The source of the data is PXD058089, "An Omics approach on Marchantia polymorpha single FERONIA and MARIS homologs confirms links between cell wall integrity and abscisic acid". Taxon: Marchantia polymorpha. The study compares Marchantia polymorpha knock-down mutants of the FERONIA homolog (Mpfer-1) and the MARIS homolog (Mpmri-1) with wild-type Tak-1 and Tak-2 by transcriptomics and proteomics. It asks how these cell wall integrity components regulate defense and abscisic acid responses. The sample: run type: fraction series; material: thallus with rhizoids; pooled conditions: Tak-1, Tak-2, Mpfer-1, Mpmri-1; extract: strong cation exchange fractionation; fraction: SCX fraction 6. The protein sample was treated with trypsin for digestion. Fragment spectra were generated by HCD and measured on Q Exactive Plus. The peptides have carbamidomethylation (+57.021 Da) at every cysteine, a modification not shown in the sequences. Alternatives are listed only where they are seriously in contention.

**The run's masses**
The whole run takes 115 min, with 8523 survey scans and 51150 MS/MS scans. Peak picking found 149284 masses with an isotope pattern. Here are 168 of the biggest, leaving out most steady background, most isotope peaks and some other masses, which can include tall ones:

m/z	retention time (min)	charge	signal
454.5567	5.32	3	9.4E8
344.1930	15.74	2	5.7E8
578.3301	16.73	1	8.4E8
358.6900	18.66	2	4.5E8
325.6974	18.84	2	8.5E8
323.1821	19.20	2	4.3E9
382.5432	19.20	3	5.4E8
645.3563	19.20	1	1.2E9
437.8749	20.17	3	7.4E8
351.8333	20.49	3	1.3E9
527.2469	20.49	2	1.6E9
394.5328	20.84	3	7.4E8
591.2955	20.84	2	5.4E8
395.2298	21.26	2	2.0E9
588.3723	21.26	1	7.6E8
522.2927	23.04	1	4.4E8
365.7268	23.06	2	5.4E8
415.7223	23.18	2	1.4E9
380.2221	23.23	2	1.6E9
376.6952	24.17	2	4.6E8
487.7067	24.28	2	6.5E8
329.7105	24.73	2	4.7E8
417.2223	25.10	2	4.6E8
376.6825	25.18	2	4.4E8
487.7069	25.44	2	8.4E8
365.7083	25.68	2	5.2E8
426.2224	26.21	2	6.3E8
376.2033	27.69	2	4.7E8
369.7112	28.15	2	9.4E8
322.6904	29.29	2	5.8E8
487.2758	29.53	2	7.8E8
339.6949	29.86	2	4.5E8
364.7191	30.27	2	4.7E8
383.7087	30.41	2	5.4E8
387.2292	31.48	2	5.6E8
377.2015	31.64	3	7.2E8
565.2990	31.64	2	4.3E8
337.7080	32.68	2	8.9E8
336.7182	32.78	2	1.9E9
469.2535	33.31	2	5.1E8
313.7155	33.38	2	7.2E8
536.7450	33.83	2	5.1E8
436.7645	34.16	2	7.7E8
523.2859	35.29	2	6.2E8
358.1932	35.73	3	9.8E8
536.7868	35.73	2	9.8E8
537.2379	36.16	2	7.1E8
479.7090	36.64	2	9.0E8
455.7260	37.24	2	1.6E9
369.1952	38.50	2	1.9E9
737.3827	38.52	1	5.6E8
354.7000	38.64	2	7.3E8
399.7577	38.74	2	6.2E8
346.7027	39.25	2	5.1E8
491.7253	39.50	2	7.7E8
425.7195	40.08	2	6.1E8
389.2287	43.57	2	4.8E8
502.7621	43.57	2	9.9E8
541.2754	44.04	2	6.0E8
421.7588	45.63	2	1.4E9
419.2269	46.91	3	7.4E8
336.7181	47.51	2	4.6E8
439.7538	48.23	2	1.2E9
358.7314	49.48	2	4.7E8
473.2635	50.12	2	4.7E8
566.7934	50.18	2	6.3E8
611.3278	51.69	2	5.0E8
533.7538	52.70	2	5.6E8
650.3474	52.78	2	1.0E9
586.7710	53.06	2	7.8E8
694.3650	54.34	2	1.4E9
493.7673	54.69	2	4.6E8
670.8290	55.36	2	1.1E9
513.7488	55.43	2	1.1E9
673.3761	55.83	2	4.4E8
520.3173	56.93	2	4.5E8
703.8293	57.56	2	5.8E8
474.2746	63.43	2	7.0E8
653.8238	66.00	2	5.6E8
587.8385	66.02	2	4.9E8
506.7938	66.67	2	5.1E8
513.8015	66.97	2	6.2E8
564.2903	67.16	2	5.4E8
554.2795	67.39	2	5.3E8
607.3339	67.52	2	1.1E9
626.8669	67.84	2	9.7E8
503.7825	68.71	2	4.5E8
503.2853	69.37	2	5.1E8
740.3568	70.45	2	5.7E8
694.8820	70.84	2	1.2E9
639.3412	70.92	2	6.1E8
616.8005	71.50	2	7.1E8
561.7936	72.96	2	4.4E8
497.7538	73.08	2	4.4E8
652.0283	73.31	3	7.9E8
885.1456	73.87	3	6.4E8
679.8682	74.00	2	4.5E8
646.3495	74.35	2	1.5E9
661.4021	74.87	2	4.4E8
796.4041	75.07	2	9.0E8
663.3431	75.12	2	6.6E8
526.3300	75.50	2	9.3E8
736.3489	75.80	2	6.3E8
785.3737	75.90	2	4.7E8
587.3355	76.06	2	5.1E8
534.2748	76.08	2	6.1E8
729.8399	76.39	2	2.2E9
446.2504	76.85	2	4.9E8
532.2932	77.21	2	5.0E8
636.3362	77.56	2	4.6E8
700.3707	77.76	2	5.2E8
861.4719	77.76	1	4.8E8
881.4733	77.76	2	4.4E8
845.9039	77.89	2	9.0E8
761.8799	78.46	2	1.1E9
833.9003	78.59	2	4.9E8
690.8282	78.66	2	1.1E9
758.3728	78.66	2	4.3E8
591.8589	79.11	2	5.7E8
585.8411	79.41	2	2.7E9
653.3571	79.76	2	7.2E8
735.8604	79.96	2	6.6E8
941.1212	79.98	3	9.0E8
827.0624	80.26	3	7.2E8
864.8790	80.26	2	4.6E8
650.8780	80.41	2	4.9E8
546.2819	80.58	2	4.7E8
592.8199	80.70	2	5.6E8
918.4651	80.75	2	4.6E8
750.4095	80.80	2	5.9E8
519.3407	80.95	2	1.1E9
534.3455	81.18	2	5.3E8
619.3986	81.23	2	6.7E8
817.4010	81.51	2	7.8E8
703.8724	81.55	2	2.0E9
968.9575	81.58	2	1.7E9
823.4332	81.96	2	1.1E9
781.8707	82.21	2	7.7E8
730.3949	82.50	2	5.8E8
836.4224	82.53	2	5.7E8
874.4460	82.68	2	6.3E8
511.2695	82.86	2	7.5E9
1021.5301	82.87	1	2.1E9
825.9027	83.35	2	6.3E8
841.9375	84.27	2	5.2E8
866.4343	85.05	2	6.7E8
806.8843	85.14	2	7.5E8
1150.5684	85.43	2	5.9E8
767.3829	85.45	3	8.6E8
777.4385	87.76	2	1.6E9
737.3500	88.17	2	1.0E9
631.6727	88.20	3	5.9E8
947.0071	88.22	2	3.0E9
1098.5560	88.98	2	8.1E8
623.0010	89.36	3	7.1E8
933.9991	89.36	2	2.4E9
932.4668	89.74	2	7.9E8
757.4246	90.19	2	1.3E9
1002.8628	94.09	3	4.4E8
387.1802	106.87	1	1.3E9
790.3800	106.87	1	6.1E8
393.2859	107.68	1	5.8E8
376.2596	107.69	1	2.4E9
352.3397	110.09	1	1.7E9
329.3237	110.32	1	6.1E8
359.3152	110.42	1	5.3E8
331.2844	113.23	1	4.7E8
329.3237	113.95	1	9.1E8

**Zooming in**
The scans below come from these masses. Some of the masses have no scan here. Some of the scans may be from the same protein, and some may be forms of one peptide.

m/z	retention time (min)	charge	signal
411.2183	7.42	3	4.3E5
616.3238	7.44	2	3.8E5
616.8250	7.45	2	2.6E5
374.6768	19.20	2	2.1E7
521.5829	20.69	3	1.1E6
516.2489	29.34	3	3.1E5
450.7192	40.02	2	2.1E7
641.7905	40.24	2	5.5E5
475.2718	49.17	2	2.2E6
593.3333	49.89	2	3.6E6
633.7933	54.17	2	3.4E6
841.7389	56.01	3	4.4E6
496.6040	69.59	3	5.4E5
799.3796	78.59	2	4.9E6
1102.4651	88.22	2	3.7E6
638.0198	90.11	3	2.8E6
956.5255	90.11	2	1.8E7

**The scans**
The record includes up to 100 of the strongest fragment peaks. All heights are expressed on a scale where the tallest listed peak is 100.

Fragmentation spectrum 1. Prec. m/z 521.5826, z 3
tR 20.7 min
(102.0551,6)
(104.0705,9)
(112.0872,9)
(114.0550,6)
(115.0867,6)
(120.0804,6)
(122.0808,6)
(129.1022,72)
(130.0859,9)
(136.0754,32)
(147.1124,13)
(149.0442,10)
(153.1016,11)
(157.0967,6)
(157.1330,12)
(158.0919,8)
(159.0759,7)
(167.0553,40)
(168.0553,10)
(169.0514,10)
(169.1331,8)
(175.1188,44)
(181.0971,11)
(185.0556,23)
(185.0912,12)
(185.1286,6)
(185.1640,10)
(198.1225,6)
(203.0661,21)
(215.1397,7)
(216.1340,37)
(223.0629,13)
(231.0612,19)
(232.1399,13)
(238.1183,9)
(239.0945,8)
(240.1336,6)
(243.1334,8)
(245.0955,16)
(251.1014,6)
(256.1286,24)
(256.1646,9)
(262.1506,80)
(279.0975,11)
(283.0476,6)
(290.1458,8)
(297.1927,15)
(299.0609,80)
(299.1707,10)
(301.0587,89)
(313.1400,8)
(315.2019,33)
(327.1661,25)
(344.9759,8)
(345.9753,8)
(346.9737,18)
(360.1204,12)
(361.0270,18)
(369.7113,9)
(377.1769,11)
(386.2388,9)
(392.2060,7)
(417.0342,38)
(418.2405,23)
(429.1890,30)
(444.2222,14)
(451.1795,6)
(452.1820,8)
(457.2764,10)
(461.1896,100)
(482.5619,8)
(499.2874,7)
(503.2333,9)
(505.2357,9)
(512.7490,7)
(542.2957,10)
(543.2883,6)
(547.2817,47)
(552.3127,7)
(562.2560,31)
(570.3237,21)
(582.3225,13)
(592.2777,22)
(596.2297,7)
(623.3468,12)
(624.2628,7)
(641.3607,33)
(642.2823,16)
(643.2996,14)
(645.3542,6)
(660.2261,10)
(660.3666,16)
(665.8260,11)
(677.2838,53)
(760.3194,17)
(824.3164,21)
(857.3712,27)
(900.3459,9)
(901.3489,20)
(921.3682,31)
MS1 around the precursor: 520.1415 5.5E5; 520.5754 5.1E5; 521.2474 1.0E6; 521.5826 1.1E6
Suggested sequence: SKVPSAAPM[+15.9949]DGQDSR isolated at M+1 99%
From: CHD3-type chromatin-remodeling factor PICKLE (AXG93_3104s1030, A0A176WQC4)
Identified fragments: 175.1188 [y1], 262.1506 [y2], 377.1769 [y3], 505.2357 [y4], 562.2560 [y5], 677.2838 [y6], 824.3164 [y7], 921.3682 [y8], 461.1896 [y8++], 624.2628 [y12++], 216.1340 [b2], 315.2019 [b3], 499.2874 [b5], 570.3237 [b6], 641.3607 [b7], 369.7113 [b8++], 158.0919 [y1-NH3], 760.3194 [y7-CH4SO], 857.3712 [y8-CH4SO], 429.1890 [y8-CH4SO++], 452.1820 [y8-H2O++], 198.1225 [b2-H2O], 297.1927 [b3-H2O], 552.3127 [b6-H2O], 623.3468 [b7-H2O], 642.2823 [b13-NH3++], 238.1183 [int PSA-H2O], 240.1336 [int AAP], 256.1286 [int PSA], 327.1661 [int PSAA], 360.1204 [int PM[+15.9949]D], 660.2261 [int PM[+15.9949]DGQD], 112.0872 [imm R-NH3]

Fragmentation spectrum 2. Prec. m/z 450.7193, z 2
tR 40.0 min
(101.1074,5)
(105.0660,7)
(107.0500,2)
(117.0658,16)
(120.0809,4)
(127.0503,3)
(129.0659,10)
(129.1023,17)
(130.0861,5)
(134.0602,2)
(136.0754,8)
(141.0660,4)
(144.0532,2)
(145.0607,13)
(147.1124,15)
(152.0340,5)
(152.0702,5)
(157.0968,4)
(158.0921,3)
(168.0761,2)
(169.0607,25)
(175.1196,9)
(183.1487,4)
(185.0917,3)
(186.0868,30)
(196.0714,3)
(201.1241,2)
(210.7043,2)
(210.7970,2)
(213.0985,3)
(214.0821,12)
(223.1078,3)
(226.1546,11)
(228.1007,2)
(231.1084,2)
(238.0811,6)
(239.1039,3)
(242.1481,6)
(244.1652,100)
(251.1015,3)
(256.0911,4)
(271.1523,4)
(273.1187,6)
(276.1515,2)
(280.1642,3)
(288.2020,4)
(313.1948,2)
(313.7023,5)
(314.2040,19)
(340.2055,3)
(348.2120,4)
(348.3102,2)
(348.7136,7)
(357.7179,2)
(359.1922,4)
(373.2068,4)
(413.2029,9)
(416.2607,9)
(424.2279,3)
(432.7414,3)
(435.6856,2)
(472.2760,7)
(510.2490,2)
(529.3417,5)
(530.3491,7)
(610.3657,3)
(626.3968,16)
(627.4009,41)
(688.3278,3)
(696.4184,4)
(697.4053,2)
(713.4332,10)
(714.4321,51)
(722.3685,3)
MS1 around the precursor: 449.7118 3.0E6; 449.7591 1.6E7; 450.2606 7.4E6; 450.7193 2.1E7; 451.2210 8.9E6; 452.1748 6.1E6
Suggested sequence: no confident match
Some peaks fit a peptide that may have been co-isolated: GQSPLQIR (2+, m/z 449.76): 175.1196 [y1], 186.0868 [b2], 273.1187 [b3], 288.2020 [y2], 416.2607 [y3], 529.3417 [y4], 626.3968 [y5], 713.4332 [y6]

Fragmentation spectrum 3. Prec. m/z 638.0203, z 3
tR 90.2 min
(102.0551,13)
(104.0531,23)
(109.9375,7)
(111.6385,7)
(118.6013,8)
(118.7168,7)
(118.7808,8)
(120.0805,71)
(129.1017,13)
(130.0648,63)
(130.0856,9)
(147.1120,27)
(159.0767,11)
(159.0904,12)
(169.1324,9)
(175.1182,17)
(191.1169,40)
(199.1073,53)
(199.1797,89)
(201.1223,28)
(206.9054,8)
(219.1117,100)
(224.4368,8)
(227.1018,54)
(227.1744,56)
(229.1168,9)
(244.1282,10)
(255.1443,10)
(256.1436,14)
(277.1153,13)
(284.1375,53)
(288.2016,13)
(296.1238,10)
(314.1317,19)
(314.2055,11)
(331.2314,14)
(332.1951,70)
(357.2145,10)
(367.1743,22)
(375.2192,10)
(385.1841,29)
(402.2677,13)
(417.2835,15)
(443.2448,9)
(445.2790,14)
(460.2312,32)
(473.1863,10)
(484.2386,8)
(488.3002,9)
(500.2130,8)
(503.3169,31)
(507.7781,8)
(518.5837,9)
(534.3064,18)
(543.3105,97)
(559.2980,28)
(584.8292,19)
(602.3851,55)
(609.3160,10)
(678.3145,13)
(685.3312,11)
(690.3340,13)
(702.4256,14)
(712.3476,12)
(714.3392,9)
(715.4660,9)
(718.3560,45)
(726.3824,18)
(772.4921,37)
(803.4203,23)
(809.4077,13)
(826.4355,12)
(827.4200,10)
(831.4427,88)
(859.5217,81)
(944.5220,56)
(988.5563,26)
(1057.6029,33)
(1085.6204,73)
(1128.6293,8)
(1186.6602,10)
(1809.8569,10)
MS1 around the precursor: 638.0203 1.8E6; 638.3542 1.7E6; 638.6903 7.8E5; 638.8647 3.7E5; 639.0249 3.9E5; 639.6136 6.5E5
Suggested sequence: LLSEPWTPESGLVTAALK 99%
From: AMP-dependent synthetase/ligase domain-containing protein (Mp_1g26180, A0AAF6AUF4)
Identified fragments: 147.1120 [y1], 331.2314 [y3], 402.2677 [y4], 503.3169 [y5], 602.3851 [y6], 715.4660 [y7], 772.4921 [y8], 859.5217 [y9], 988.5563 [y10], 1085.6204 [y11], 543.3105 [y11++], 1186.6602 [y12], 227.1744 [b2], 314.2055 [b3], 443.2448 [b4], 726.3824 [b6], 827.4200 [b7], 129.1017 [y1-H2O], 130.0856 [y1-NH3], 534.3064 [y11-H2O++], 584.8292 [y12-H2O++], 809.4077 [b7-H2O], 199.1797 [a2], 244.1282 [int TAA], 296.1238 [int SEP-H2O], 314.1317 [int SEP], 367.1743 [int PWT-H2O], 385.1841 [int PWT], 484.2386 [int PESGL], 500.2130 [int SEPW], 102.0551 [imm E], 159.0904 [imm W]

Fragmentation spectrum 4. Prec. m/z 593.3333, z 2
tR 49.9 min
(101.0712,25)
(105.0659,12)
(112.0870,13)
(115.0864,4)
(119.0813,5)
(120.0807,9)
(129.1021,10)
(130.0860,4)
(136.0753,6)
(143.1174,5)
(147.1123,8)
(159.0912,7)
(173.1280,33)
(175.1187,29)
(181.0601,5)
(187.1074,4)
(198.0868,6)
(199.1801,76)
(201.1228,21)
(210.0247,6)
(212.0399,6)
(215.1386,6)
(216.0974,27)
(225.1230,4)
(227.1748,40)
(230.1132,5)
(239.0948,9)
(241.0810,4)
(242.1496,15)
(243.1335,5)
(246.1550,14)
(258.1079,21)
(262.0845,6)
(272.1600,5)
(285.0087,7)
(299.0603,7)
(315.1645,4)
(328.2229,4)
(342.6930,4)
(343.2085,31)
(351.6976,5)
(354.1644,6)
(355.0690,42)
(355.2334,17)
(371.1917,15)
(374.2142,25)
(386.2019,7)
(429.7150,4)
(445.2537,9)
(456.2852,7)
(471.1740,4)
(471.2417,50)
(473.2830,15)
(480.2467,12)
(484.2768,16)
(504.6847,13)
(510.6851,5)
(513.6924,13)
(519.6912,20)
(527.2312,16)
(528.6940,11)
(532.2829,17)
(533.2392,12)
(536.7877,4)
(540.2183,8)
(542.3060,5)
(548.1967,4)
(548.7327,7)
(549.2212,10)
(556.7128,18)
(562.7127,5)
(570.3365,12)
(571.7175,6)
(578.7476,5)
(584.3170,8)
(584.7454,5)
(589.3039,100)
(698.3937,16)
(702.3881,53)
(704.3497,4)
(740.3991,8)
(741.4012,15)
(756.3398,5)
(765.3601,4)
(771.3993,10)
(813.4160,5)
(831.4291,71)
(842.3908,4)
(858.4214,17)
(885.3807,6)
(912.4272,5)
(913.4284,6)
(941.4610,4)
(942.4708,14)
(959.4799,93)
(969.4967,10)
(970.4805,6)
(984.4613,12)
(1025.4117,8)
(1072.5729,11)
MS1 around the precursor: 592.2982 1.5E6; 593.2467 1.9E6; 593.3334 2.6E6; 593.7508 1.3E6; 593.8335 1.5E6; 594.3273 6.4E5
Suggested sequence: ILQELGSAAQR 99%
From: FBD domain-containing protein (AXG93_3457s1470, A0A176VZJ1)
Identified fragments: 175.1187 [y1], 374.2142 [y3], 445.2537 [y4], 532.2829 [y5], 589.3039 [y6], 702.3881 [y7], 351.6976 [y7++], 831.4291 [y8], 959.4799 [y9], 480.2467 [y9++], 1072.5729 [y10], 536.7877 [y10++], 227.1748 [b2], 355.2334 [b3], 484.2768 [b4], 342.6930 [y7-H2O++], 813.4160 [y8-H2O], 942.4708 [y9-NH3], 471.2417 [y9-H2O++], 199.1801 [a2], 198.0868 [int GSA-H2O], 215.1386 [int EL-CO], 216.0974 [int GSA], 225.1230 [int EL-H2O], 230.1132 [int SAA], 242.1496 [int LQ], 243.1335 [int EL], 258.1079 [int QE], 371.1917 [int LQE], 101.0712 [imm Q], 112.0870 [imm R-NH3]

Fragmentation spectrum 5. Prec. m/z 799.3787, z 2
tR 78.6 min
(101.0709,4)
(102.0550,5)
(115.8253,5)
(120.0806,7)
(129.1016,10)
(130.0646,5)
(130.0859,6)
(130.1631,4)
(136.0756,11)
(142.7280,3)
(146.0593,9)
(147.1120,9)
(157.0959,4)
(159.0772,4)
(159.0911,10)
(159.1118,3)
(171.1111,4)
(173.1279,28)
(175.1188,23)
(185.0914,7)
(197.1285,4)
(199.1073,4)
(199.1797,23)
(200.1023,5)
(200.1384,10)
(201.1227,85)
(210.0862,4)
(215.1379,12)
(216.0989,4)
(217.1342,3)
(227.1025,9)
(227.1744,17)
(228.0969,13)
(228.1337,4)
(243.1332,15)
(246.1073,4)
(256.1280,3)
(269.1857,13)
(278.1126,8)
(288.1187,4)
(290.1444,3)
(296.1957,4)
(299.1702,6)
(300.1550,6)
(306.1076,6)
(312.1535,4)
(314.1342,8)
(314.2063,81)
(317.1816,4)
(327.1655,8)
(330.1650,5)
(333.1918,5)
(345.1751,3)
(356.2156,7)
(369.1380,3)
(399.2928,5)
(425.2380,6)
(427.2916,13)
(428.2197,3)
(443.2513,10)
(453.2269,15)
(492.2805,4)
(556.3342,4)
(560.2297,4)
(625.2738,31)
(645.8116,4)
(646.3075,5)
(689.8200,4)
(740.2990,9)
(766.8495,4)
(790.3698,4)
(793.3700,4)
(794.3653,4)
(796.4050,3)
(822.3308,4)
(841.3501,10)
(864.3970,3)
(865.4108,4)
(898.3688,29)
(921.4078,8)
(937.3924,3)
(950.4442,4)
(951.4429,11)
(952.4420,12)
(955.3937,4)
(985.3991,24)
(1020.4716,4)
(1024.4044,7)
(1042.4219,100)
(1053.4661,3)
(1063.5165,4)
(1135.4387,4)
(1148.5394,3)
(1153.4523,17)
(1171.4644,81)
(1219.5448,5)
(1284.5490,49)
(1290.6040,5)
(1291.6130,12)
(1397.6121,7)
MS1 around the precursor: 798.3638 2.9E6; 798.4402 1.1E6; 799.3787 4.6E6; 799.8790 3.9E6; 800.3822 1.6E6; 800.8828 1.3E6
Suggested sequence: SLIIEGSGTDGDFMR 99%
From: FBD domain-containing protein (AXG93_3457s1470, A0A176VZJ1)
Identified fragments: 175.1188 [y1], 453.2269 [y3], 625.2738 [y5], 740.2990 [y6], 841.3501 [y7], 898.3688 [y8], 985.3991 [y9], 1042.4219 [y10], 1171.4644 [y11], 1284.5490 [y12], 201.1227 [b2], 314.2063 [b3], 427.2916 [b4], 556.3342 [b5], 1024.4044 [y10-H2O], 1153.4523 [y11-H2O], 296.1957 [b3-H2O], 173.1279 [a2], 399.2928 [a4], 790.3698 [precursor-H2O++], 159.0772 [int GT], 199.1797 [int LI-CO], 215.1379 [int IE-CO], 227.1744 [int LI], 228.0969 [int SGT-H2O], 243.1332 [int IE], 246.1073 [int SGT], 300.1550 [int IEG], 356.2156 [int IIE], 102.0550 [imm E], 120.0806 [imm F]

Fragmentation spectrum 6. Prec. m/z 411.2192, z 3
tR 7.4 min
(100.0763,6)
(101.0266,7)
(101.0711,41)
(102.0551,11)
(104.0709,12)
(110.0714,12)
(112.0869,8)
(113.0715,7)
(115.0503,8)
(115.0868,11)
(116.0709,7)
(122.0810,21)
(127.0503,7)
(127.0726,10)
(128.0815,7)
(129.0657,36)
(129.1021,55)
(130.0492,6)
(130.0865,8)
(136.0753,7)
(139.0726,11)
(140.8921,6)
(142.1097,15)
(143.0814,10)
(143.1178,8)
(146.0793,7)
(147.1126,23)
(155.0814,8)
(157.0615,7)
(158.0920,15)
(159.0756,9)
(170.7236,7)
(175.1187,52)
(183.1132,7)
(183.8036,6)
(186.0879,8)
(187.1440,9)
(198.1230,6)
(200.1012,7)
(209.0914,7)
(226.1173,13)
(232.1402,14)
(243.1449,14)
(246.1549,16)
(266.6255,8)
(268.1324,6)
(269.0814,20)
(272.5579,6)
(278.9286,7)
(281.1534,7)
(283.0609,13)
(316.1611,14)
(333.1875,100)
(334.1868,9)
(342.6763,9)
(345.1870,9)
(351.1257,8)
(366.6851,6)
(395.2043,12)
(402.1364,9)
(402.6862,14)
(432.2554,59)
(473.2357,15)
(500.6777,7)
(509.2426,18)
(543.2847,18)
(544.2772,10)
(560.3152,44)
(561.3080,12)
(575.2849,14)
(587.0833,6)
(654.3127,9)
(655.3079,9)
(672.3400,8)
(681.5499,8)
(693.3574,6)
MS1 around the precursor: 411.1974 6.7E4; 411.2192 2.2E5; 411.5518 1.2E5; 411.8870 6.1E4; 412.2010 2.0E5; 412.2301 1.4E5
Suggested sequence: NKTEAQQVSAR 99%
From: FBD domain-containing protein (AXG93_3457s1470, A0A176VZJ1)
Identified fragments: 175.1187 [y1], 246.1549 [y2], 333.1875 [y3], 432.2554 [y4], 560.3152 [y5], 243.1449 [b2], 473.2357 [b4], 544.2772 [b5], 158.0920 [y1-NH3], 316.1611 [y3-NH3], 543.2847 [y5-NH3], 226.1173 [b2-NH3], 113.0715 [b2-H2O++], 654.3127 [b6-H2O], 655.3079 [b6-NH3], 101.0711 [imm Q], 102.0551 [imm E], 112.0869 [imm R-NH3]

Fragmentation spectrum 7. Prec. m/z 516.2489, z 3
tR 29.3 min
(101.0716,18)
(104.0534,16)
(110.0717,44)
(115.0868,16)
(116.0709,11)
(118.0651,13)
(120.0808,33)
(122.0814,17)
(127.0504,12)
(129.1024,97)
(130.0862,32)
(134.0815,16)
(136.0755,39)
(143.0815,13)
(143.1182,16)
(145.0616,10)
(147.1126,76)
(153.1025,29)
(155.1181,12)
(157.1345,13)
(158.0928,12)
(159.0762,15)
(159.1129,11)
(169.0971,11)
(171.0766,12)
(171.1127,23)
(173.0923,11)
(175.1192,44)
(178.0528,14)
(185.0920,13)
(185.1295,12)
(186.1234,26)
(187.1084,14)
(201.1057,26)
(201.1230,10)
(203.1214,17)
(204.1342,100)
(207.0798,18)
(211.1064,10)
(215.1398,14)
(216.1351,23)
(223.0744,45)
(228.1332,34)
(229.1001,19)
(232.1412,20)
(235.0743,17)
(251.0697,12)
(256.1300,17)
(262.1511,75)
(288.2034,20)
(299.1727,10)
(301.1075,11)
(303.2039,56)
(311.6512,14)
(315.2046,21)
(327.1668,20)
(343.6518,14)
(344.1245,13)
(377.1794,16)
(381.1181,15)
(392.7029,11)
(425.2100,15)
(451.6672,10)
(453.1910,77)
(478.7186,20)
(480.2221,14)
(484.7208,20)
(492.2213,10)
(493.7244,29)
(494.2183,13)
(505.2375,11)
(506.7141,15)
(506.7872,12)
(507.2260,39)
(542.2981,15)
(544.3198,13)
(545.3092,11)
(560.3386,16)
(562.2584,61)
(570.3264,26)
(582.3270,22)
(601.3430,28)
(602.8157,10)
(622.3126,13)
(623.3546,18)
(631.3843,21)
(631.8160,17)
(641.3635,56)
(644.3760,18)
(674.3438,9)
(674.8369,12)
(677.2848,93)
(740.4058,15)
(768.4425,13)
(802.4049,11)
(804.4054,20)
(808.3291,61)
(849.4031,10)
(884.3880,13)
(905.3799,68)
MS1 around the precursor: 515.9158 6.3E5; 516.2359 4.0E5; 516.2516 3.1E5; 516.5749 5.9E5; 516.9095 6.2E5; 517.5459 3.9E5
Suggested sequence: SKVPSAAPMDGQDSR isolated at M+1 99%
From: CHD3-type chromatin-remodeling factor PICKLE (AXG93_3104s1030, A0A176WQC4)
Identified fragments: 175.1192 [y1], 262.1511 [y2], 377.1794 [y3], 505.2375 [y4], 562.2584 [y5], 677.2848 [y6], 808.3291 [y7], 905.3799 [y8], 453.1910 [y8++], 216.1351 [b2], 315.2046 [b3], 570.3264 [b6], 641.3635 [b7], 158.0928 [y1-NH3], 623.3546 [b7-H2O], 256.1300 [int PSA], 327.1668 [int PSAA], 101.0716 [imm Q], 104.0534 [imm M]

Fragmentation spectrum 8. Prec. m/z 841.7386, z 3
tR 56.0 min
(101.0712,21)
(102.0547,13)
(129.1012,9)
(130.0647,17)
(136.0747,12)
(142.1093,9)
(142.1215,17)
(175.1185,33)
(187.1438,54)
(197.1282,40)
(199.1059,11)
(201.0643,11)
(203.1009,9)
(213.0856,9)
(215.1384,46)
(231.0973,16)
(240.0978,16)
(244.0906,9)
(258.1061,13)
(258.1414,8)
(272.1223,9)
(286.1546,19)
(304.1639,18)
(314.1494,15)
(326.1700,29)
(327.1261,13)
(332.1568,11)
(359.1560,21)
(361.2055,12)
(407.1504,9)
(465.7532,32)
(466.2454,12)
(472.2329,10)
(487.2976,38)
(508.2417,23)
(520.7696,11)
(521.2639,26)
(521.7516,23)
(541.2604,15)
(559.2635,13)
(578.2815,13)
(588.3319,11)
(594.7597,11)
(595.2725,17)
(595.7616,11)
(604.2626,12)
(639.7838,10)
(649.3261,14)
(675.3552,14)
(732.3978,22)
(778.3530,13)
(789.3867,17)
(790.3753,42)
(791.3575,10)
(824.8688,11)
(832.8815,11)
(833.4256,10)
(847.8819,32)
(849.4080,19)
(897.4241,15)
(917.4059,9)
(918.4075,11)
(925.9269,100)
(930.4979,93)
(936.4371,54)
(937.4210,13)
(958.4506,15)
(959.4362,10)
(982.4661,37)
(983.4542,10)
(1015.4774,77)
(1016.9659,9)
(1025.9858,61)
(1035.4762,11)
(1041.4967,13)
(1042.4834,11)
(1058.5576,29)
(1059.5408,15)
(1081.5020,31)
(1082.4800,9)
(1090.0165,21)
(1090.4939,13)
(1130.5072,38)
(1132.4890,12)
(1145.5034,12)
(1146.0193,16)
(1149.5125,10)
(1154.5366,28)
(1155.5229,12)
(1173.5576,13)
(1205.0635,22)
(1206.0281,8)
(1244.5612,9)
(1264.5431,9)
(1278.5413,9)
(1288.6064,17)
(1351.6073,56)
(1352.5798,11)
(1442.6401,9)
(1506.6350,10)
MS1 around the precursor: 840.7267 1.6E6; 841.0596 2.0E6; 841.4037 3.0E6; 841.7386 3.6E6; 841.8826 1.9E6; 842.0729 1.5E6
Suggested sequence: unidentified

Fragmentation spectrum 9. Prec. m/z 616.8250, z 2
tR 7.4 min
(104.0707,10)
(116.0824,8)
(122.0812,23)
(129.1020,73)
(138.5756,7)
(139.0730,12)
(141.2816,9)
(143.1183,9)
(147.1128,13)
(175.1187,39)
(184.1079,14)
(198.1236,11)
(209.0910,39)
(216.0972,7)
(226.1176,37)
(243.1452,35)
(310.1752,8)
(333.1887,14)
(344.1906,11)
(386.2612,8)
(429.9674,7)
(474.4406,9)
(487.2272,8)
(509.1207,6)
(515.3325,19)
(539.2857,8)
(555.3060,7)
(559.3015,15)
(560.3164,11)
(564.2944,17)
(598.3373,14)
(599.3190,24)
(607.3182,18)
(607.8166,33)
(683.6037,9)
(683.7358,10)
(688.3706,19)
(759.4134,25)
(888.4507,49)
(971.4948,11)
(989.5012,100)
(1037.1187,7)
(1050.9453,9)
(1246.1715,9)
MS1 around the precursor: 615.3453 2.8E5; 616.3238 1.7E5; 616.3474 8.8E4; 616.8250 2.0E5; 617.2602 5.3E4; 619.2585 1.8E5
Suggested sequence: NKTEAQQVSAR isolated at M+1 99%
From: FBD domain-containing protein (AXG93_3457s1470, A0A176VZJ1)
Identified fragments: 175.1187 [y1], 333.1887 [y3], 560.3164 [y5], 688.3706 [y6], 759.4134 [y7], 888.4507 [y8], 989.5012 [y9], 559.3015 [y10++], 243.1452 [b2], 344.1906 [b3], 971.4948 [y9-H2O], 226.1176 [b2-NH3], 607.3182 [precursor-H2O++], 607.8166 [precursor-NH3++]

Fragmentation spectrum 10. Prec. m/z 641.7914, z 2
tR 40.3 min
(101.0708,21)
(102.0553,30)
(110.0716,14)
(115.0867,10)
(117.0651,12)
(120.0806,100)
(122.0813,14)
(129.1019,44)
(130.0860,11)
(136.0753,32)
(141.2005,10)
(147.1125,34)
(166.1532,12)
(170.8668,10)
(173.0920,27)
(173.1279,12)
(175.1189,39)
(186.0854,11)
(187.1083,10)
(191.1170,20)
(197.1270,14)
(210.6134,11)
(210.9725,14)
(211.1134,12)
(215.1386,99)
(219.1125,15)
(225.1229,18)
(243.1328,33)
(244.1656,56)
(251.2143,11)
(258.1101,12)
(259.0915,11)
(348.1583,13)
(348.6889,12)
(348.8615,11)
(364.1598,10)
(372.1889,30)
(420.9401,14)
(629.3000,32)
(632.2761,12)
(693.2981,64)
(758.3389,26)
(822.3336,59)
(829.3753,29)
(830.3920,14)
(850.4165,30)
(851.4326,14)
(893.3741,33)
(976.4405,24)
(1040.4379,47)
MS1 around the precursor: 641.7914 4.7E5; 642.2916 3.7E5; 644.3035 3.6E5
Suggested sequence: EIFAEGNEM[+15.9949]AR 99%
From: CHD3-type chromatin-remodeling factor PICKLE (AXG93_3104s1030, A0A176WQC4)
Identified fragments: 175.1189 [y1], 693.2981 [y6], 822.3336 [y7], 893.3741 [y8], 1040.4379 [y9], 243.1328 [b2], 758.3389 [y7-CH4SO], 829.3753 [y8-CH4SO], 976.4405 [y9-CH4SO], 225.1229 [b2-H2O], 372.1889 [b3-H2O], 629.3000 [b6-H2O], 102.0553 [a1], 215.1386 [a2], 191.1170 [int FA-CO], 219.1125 [int FA], 120.0806 [imm F]

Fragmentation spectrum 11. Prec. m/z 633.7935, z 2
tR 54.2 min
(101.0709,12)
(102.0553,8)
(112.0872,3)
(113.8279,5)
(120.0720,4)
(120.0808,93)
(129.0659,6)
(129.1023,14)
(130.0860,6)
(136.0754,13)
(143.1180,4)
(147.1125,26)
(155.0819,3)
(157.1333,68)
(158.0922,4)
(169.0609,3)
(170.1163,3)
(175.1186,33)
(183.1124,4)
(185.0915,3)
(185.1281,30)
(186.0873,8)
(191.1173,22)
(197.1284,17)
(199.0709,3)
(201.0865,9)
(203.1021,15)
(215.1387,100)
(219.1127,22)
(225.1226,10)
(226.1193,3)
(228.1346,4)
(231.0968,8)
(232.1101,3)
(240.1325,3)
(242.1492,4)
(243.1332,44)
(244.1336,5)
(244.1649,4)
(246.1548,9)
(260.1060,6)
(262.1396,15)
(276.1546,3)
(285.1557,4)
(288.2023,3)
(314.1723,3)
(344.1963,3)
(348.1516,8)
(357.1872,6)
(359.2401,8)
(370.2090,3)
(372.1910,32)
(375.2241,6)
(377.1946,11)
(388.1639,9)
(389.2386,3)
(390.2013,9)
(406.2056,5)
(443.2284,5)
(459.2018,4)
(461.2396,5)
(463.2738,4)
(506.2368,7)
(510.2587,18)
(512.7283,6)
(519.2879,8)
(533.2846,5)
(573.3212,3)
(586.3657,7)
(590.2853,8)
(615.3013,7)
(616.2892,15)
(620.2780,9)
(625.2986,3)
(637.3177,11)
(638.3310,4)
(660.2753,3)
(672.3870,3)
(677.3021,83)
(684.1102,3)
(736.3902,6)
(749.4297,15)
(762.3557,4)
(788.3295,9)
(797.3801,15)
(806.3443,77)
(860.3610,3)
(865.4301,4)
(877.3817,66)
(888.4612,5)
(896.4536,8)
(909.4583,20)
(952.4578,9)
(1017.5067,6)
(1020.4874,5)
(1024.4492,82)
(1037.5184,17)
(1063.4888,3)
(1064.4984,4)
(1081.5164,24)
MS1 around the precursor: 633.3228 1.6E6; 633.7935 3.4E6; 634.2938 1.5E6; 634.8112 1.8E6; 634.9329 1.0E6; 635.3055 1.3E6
Against scan 10, the neutral mass is about 16.00 Da lighter. Recurring here: that scan's b2 and y1. Moved by the same mass: scan 10's y6 to 677.3021, y7 to 806.3443, y8 to 877.3817, y9 to 1024.4492.
Suggested sequence: EIFAEGNEMAR 99%
From: CHD3-type chromatin-remodeling factor PICKLE (AXG93_3104s1030, A0A176WQC4)
Identified fragments: 175.1186 [y1], 246.1548 [y2], 377.1946 [y3], 506.2368 [y4], 620.2780 [y5], 677.3021 [y6], 806.3443 [y7], 877.3817 [y8], 1024.4492 [y9], 512.7283 [y9++], 243.1332 [b2], 390.2013 [b3], 461.2396 [b4], 590.2853 [b5], 158.0922 [y1-NH3], 660.2753 [y6-NH3], 788.3295 [y7-H2O], 860.3610 [y8-NH3], 225.1226 [b2-H2O], 372.1910 [b3-H2O], 443.2284 [b4-H2O], 102.0553 [a1], 215.1387 [a2], 191.1173 [int FA-CO], 201.0865 [int AE], 219.1127 [int FA], 348.1516 [int FAE], 112.0872 [imm R-NH3], 120.0808 [imm F]
Probable co-eluting peptide: AIGQVYNISGSR (2+, m/z 632.84): 185.1281 [b2], 242.1492 [b3], 370.2090 [b4], 406.2056 [y4], 519.2879 [y5]

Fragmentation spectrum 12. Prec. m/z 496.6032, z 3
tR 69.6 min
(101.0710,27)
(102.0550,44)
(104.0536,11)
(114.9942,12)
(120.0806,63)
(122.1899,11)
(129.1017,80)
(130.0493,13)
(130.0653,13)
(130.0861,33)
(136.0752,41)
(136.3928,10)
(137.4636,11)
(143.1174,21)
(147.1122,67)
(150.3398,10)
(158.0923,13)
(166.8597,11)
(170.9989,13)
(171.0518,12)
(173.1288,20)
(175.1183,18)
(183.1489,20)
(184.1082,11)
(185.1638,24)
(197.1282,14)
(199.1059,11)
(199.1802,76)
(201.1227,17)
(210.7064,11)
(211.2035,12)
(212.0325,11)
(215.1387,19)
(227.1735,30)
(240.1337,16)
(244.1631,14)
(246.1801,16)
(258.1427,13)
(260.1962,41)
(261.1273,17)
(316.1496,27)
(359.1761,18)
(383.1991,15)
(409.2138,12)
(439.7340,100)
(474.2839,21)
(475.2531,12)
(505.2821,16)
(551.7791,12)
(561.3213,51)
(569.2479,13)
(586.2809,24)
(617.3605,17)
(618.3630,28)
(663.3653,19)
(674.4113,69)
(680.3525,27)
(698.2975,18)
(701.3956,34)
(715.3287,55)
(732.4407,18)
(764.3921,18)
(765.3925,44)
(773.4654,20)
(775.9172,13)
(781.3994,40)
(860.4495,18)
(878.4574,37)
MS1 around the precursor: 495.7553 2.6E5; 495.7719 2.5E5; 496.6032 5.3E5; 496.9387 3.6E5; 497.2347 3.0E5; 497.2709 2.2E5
Suggested sequence: KEAEQEVLSDLVK 99%
From: AMP-dependent synthetase/ligase domain-containing protein (Mp_1g26180, A0AAF6AUF4)
Identified fragments: 147.1122 [y1], 246.1801 [y2], 474.2839 [y4], 561.3213 [y5], 674.4113 [y6], 773.4654 [y7], 680.3525 [y12++], 258.1427 [b2], 586.2809 [b5], 715.3287 [b6], 129.1017 [y1-H2O], 130.0861 [y1-NH3], 240.1337 [b2-H2O], 569.2479 [b5-NH3], 698.2975 [b6-NH3], 316.1496 [int LSD], 101.0710 [imm Q], 102.0550 [imm E]

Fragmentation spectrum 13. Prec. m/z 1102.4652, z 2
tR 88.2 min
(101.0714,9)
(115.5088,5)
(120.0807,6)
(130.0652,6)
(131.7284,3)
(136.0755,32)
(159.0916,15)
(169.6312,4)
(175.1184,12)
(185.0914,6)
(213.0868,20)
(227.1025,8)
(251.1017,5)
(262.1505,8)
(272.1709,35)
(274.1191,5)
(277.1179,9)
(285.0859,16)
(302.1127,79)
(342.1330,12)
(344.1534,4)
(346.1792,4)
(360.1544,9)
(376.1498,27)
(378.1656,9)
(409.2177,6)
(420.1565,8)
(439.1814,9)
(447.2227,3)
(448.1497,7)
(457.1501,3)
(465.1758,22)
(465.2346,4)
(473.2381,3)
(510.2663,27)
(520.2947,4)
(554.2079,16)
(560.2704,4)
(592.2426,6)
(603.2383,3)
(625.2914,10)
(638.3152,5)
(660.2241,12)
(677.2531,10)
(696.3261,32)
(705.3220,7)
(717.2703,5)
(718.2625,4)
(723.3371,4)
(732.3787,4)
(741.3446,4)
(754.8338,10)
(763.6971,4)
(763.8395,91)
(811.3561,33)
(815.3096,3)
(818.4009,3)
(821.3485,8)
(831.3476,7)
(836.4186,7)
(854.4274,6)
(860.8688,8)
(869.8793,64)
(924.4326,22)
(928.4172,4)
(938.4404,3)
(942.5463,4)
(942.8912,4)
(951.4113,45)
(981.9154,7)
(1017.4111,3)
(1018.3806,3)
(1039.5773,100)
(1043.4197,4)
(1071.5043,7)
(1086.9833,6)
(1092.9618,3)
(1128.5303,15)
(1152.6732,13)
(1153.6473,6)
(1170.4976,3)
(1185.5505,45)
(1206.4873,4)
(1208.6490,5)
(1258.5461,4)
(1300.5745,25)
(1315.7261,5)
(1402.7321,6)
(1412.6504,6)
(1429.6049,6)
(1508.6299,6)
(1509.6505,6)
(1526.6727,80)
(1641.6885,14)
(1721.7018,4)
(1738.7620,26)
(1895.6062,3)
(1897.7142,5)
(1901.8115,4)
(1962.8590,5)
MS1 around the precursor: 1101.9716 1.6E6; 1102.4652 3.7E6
Suggested sequence: WDYPDPEDGGFIDADTFSR isolated at M+1 99%
From: FBD domain-containing protein (AXG93_3457s1470, A0A176VZJ1)
Identified fragments: 175.1184 [y1], 262.1505 [y2], 409.2177 [y3], 510.2663 [y4], 625.2914 [y5], 696.3261 [y6], 811.3561 [y7], 924.4326 [y8], 1071.5043 [y9], 1128.5303 [y10], 1185.5505 [y11], 1300.5745 [y12], 1526.6727 [y14], 763.8395 [y14++], 1641.6885 [y15], 821.3485 [y15++], 1738.7620 [y16], 869.8793 [y16++], 1901.8115 [y17], 951.4113 [y17++], 302.1127 [b2], 465.1758 [b3], 677.2531 [b5], 1018.3806 [b8], 1509.6505 [y14-NH3], 754.8338 [y14-H2O++], 860.8688 [y16-H2O++], 942.8912 [y17-NH3++], 274.1191 [a2], 1092.9618 [precursor-H2O++], 185.0914 [int PD-CO], 213.0868 [int PD], 227.1025 [int PE], 376.1498 [int DYP], 439.1814 [int PDPE], 447.2227 [int FIDA], 554.2079 [int PDPED], 603.2383 [int PEDGGF], 120.0807 [imm F], 136.0755 [imm Y], 159.0916 [imm W]

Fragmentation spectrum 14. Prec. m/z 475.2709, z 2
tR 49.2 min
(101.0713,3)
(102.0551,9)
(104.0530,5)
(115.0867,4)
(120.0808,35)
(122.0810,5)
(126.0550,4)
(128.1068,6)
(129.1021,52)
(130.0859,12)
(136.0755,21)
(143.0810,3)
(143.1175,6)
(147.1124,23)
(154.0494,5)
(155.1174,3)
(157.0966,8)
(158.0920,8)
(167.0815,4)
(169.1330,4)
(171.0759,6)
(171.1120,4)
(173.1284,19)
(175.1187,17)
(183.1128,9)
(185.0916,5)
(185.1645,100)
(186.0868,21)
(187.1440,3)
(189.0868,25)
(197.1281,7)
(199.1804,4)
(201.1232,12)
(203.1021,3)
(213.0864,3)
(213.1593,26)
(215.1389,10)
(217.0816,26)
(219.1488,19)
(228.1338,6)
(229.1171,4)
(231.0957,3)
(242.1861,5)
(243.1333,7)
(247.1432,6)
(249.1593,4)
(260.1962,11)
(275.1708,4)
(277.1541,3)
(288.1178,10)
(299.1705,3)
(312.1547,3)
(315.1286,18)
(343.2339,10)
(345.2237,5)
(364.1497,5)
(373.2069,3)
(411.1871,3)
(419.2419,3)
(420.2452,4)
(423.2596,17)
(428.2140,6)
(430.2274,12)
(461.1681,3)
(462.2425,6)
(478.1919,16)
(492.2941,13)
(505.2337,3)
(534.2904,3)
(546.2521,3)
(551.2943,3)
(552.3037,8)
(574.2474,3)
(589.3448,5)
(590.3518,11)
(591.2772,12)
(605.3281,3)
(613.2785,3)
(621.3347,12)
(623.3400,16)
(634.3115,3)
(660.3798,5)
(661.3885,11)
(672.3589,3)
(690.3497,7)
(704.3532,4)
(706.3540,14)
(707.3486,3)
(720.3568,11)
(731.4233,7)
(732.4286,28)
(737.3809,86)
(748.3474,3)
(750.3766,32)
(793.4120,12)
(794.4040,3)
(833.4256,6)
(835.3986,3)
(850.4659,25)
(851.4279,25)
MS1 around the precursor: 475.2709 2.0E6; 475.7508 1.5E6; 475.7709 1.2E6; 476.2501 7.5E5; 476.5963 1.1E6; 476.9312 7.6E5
Suggested sequence: VLNAEYLK 99%
From: CHD3-type chromatin-remodeling factor PICKLE (AXG93_3104s1030, A0A176WQC4)
Identified fragments: 147.1124 [y1], 260.1962 [y2], 423.2596 [y3], 552.3037 [y4], 623.3400 [y5], 737.3809 [y6], 850.4659 [y7], 213.1593 [b2], 690.3497 [b6], 129.1021 [y1-H2O], 130.0859 [y1-NH3], 242.1861 [y2-H2O], 534.2904 [y4-H2O], 605.3281 [y5-H2O], 720.3568 [y6-NH3], 185.1645 [a2], 299.1705 [int LNA], 315.1286 [int NAE], 364.1497 [int AEY], 428.2140 [int LNAE], 478.1919 [int NAEY], 102.0551 [imm E], 136.0755 [imm Y]
Probable co-eluting peptide: VTEEFGIR (2+, m/z 475.75): 175.1187 [y1], 201.1232 [b2], 345.2237 [y3], 492.2941 [y4], 621.3347 [y5], 750.3766 [y6], 851.4279 [y7]

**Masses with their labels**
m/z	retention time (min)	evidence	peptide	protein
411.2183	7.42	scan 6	NKTEAQQVSAR	FBD domain-containing protein (A0A176VZJ1)
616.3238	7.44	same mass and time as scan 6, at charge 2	NKTEAQQVSAR	FBD domain-containing protein (A0A176VZJ1)
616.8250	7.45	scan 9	NKTEAQQVSAR isolated at M+1	FBD domain-containing protein (A0A176VZJ1)
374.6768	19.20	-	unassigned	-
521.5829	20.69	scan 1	SKVPSAAPM[+15.9949]DGQDSR isolated at M+1	CHD3-type chromatin-remodeling factor PICKLE (A0A176WQC4)
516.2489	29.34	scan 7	SKVPSAAPMDGQDSR isolated at M+1	CHD3-type chromatin-remodeling factor PICKLE (A0A176WQC4)
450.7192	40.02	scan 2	unassigned	-
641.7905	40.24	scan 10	EIFAEGNEM[+15.9949]AR	CHD3-type chromatin-remodeling factor PICKLE (A0A176WQC4)
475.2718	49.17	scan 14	VLNAEYLK	CHD3-type chromatin-remodeling factor PICKLE (A0A176WQC4)
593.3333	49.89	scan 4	ILQELGSAAQR	FBD domain-containing protein (A0A176VZJ1)
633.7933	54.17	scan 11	EIFAEGNEMAR	CHD3-type chromatin-remodeling factor PICKLE (A0A176WQC4)
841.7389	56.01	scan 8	unassigned	-
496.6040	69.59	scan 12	KEAEQEVLSDLVK	AMP-dependent synthetase/ligase domain-containing protein (A0AAF6AUF4)
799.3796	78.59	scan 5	SLIIEGSGTDGDFMR	FBD domain-containing protein (A0A176VZJ1)
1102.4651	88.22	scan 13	WDYPDPEDGGFIDADTFSR isolated at M+1	FBD domain-containing protein (A0A176VZJ1)
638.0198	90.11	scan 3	LLSEPWTPESGLVTAALK	AMP-dependent synthetase/ligase domain-containing protein (A0AAF6AUF4)
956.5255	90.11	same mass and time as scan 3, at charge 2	LLSEPWTPESGLVTAALK	AMP-dependent synthetase/ligase domain-containing protein (A0AAF6AUF4)

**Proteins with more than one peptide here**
- Scans 1, 7, 10, 11 and 14: 3 peptides of CHD3-type chromatin-remodeling factor PICKLE (AXG93_3104s1030, A0A176WQC4). These scans cover residues 1002-1012, 1473-1480 and 1500-1514 of its 1766 residues.
- Scans 3 and 12: 2 peptides of AMP-dependent synthetase/ligase domain-containing protein (Mp_1g26180, A0AAF6AUF4). These scans cover residues 669-681 and 699-716 of its 735 residues.
- Scans 4, 5, 6, 9 and 13: 4 peptides of FBD domain-containing protein (AXG93_3457s1470, A0A176VZJ1). These scans cover residues 22-32, 36-46, 119-133 and 189-207 of its 394 residues.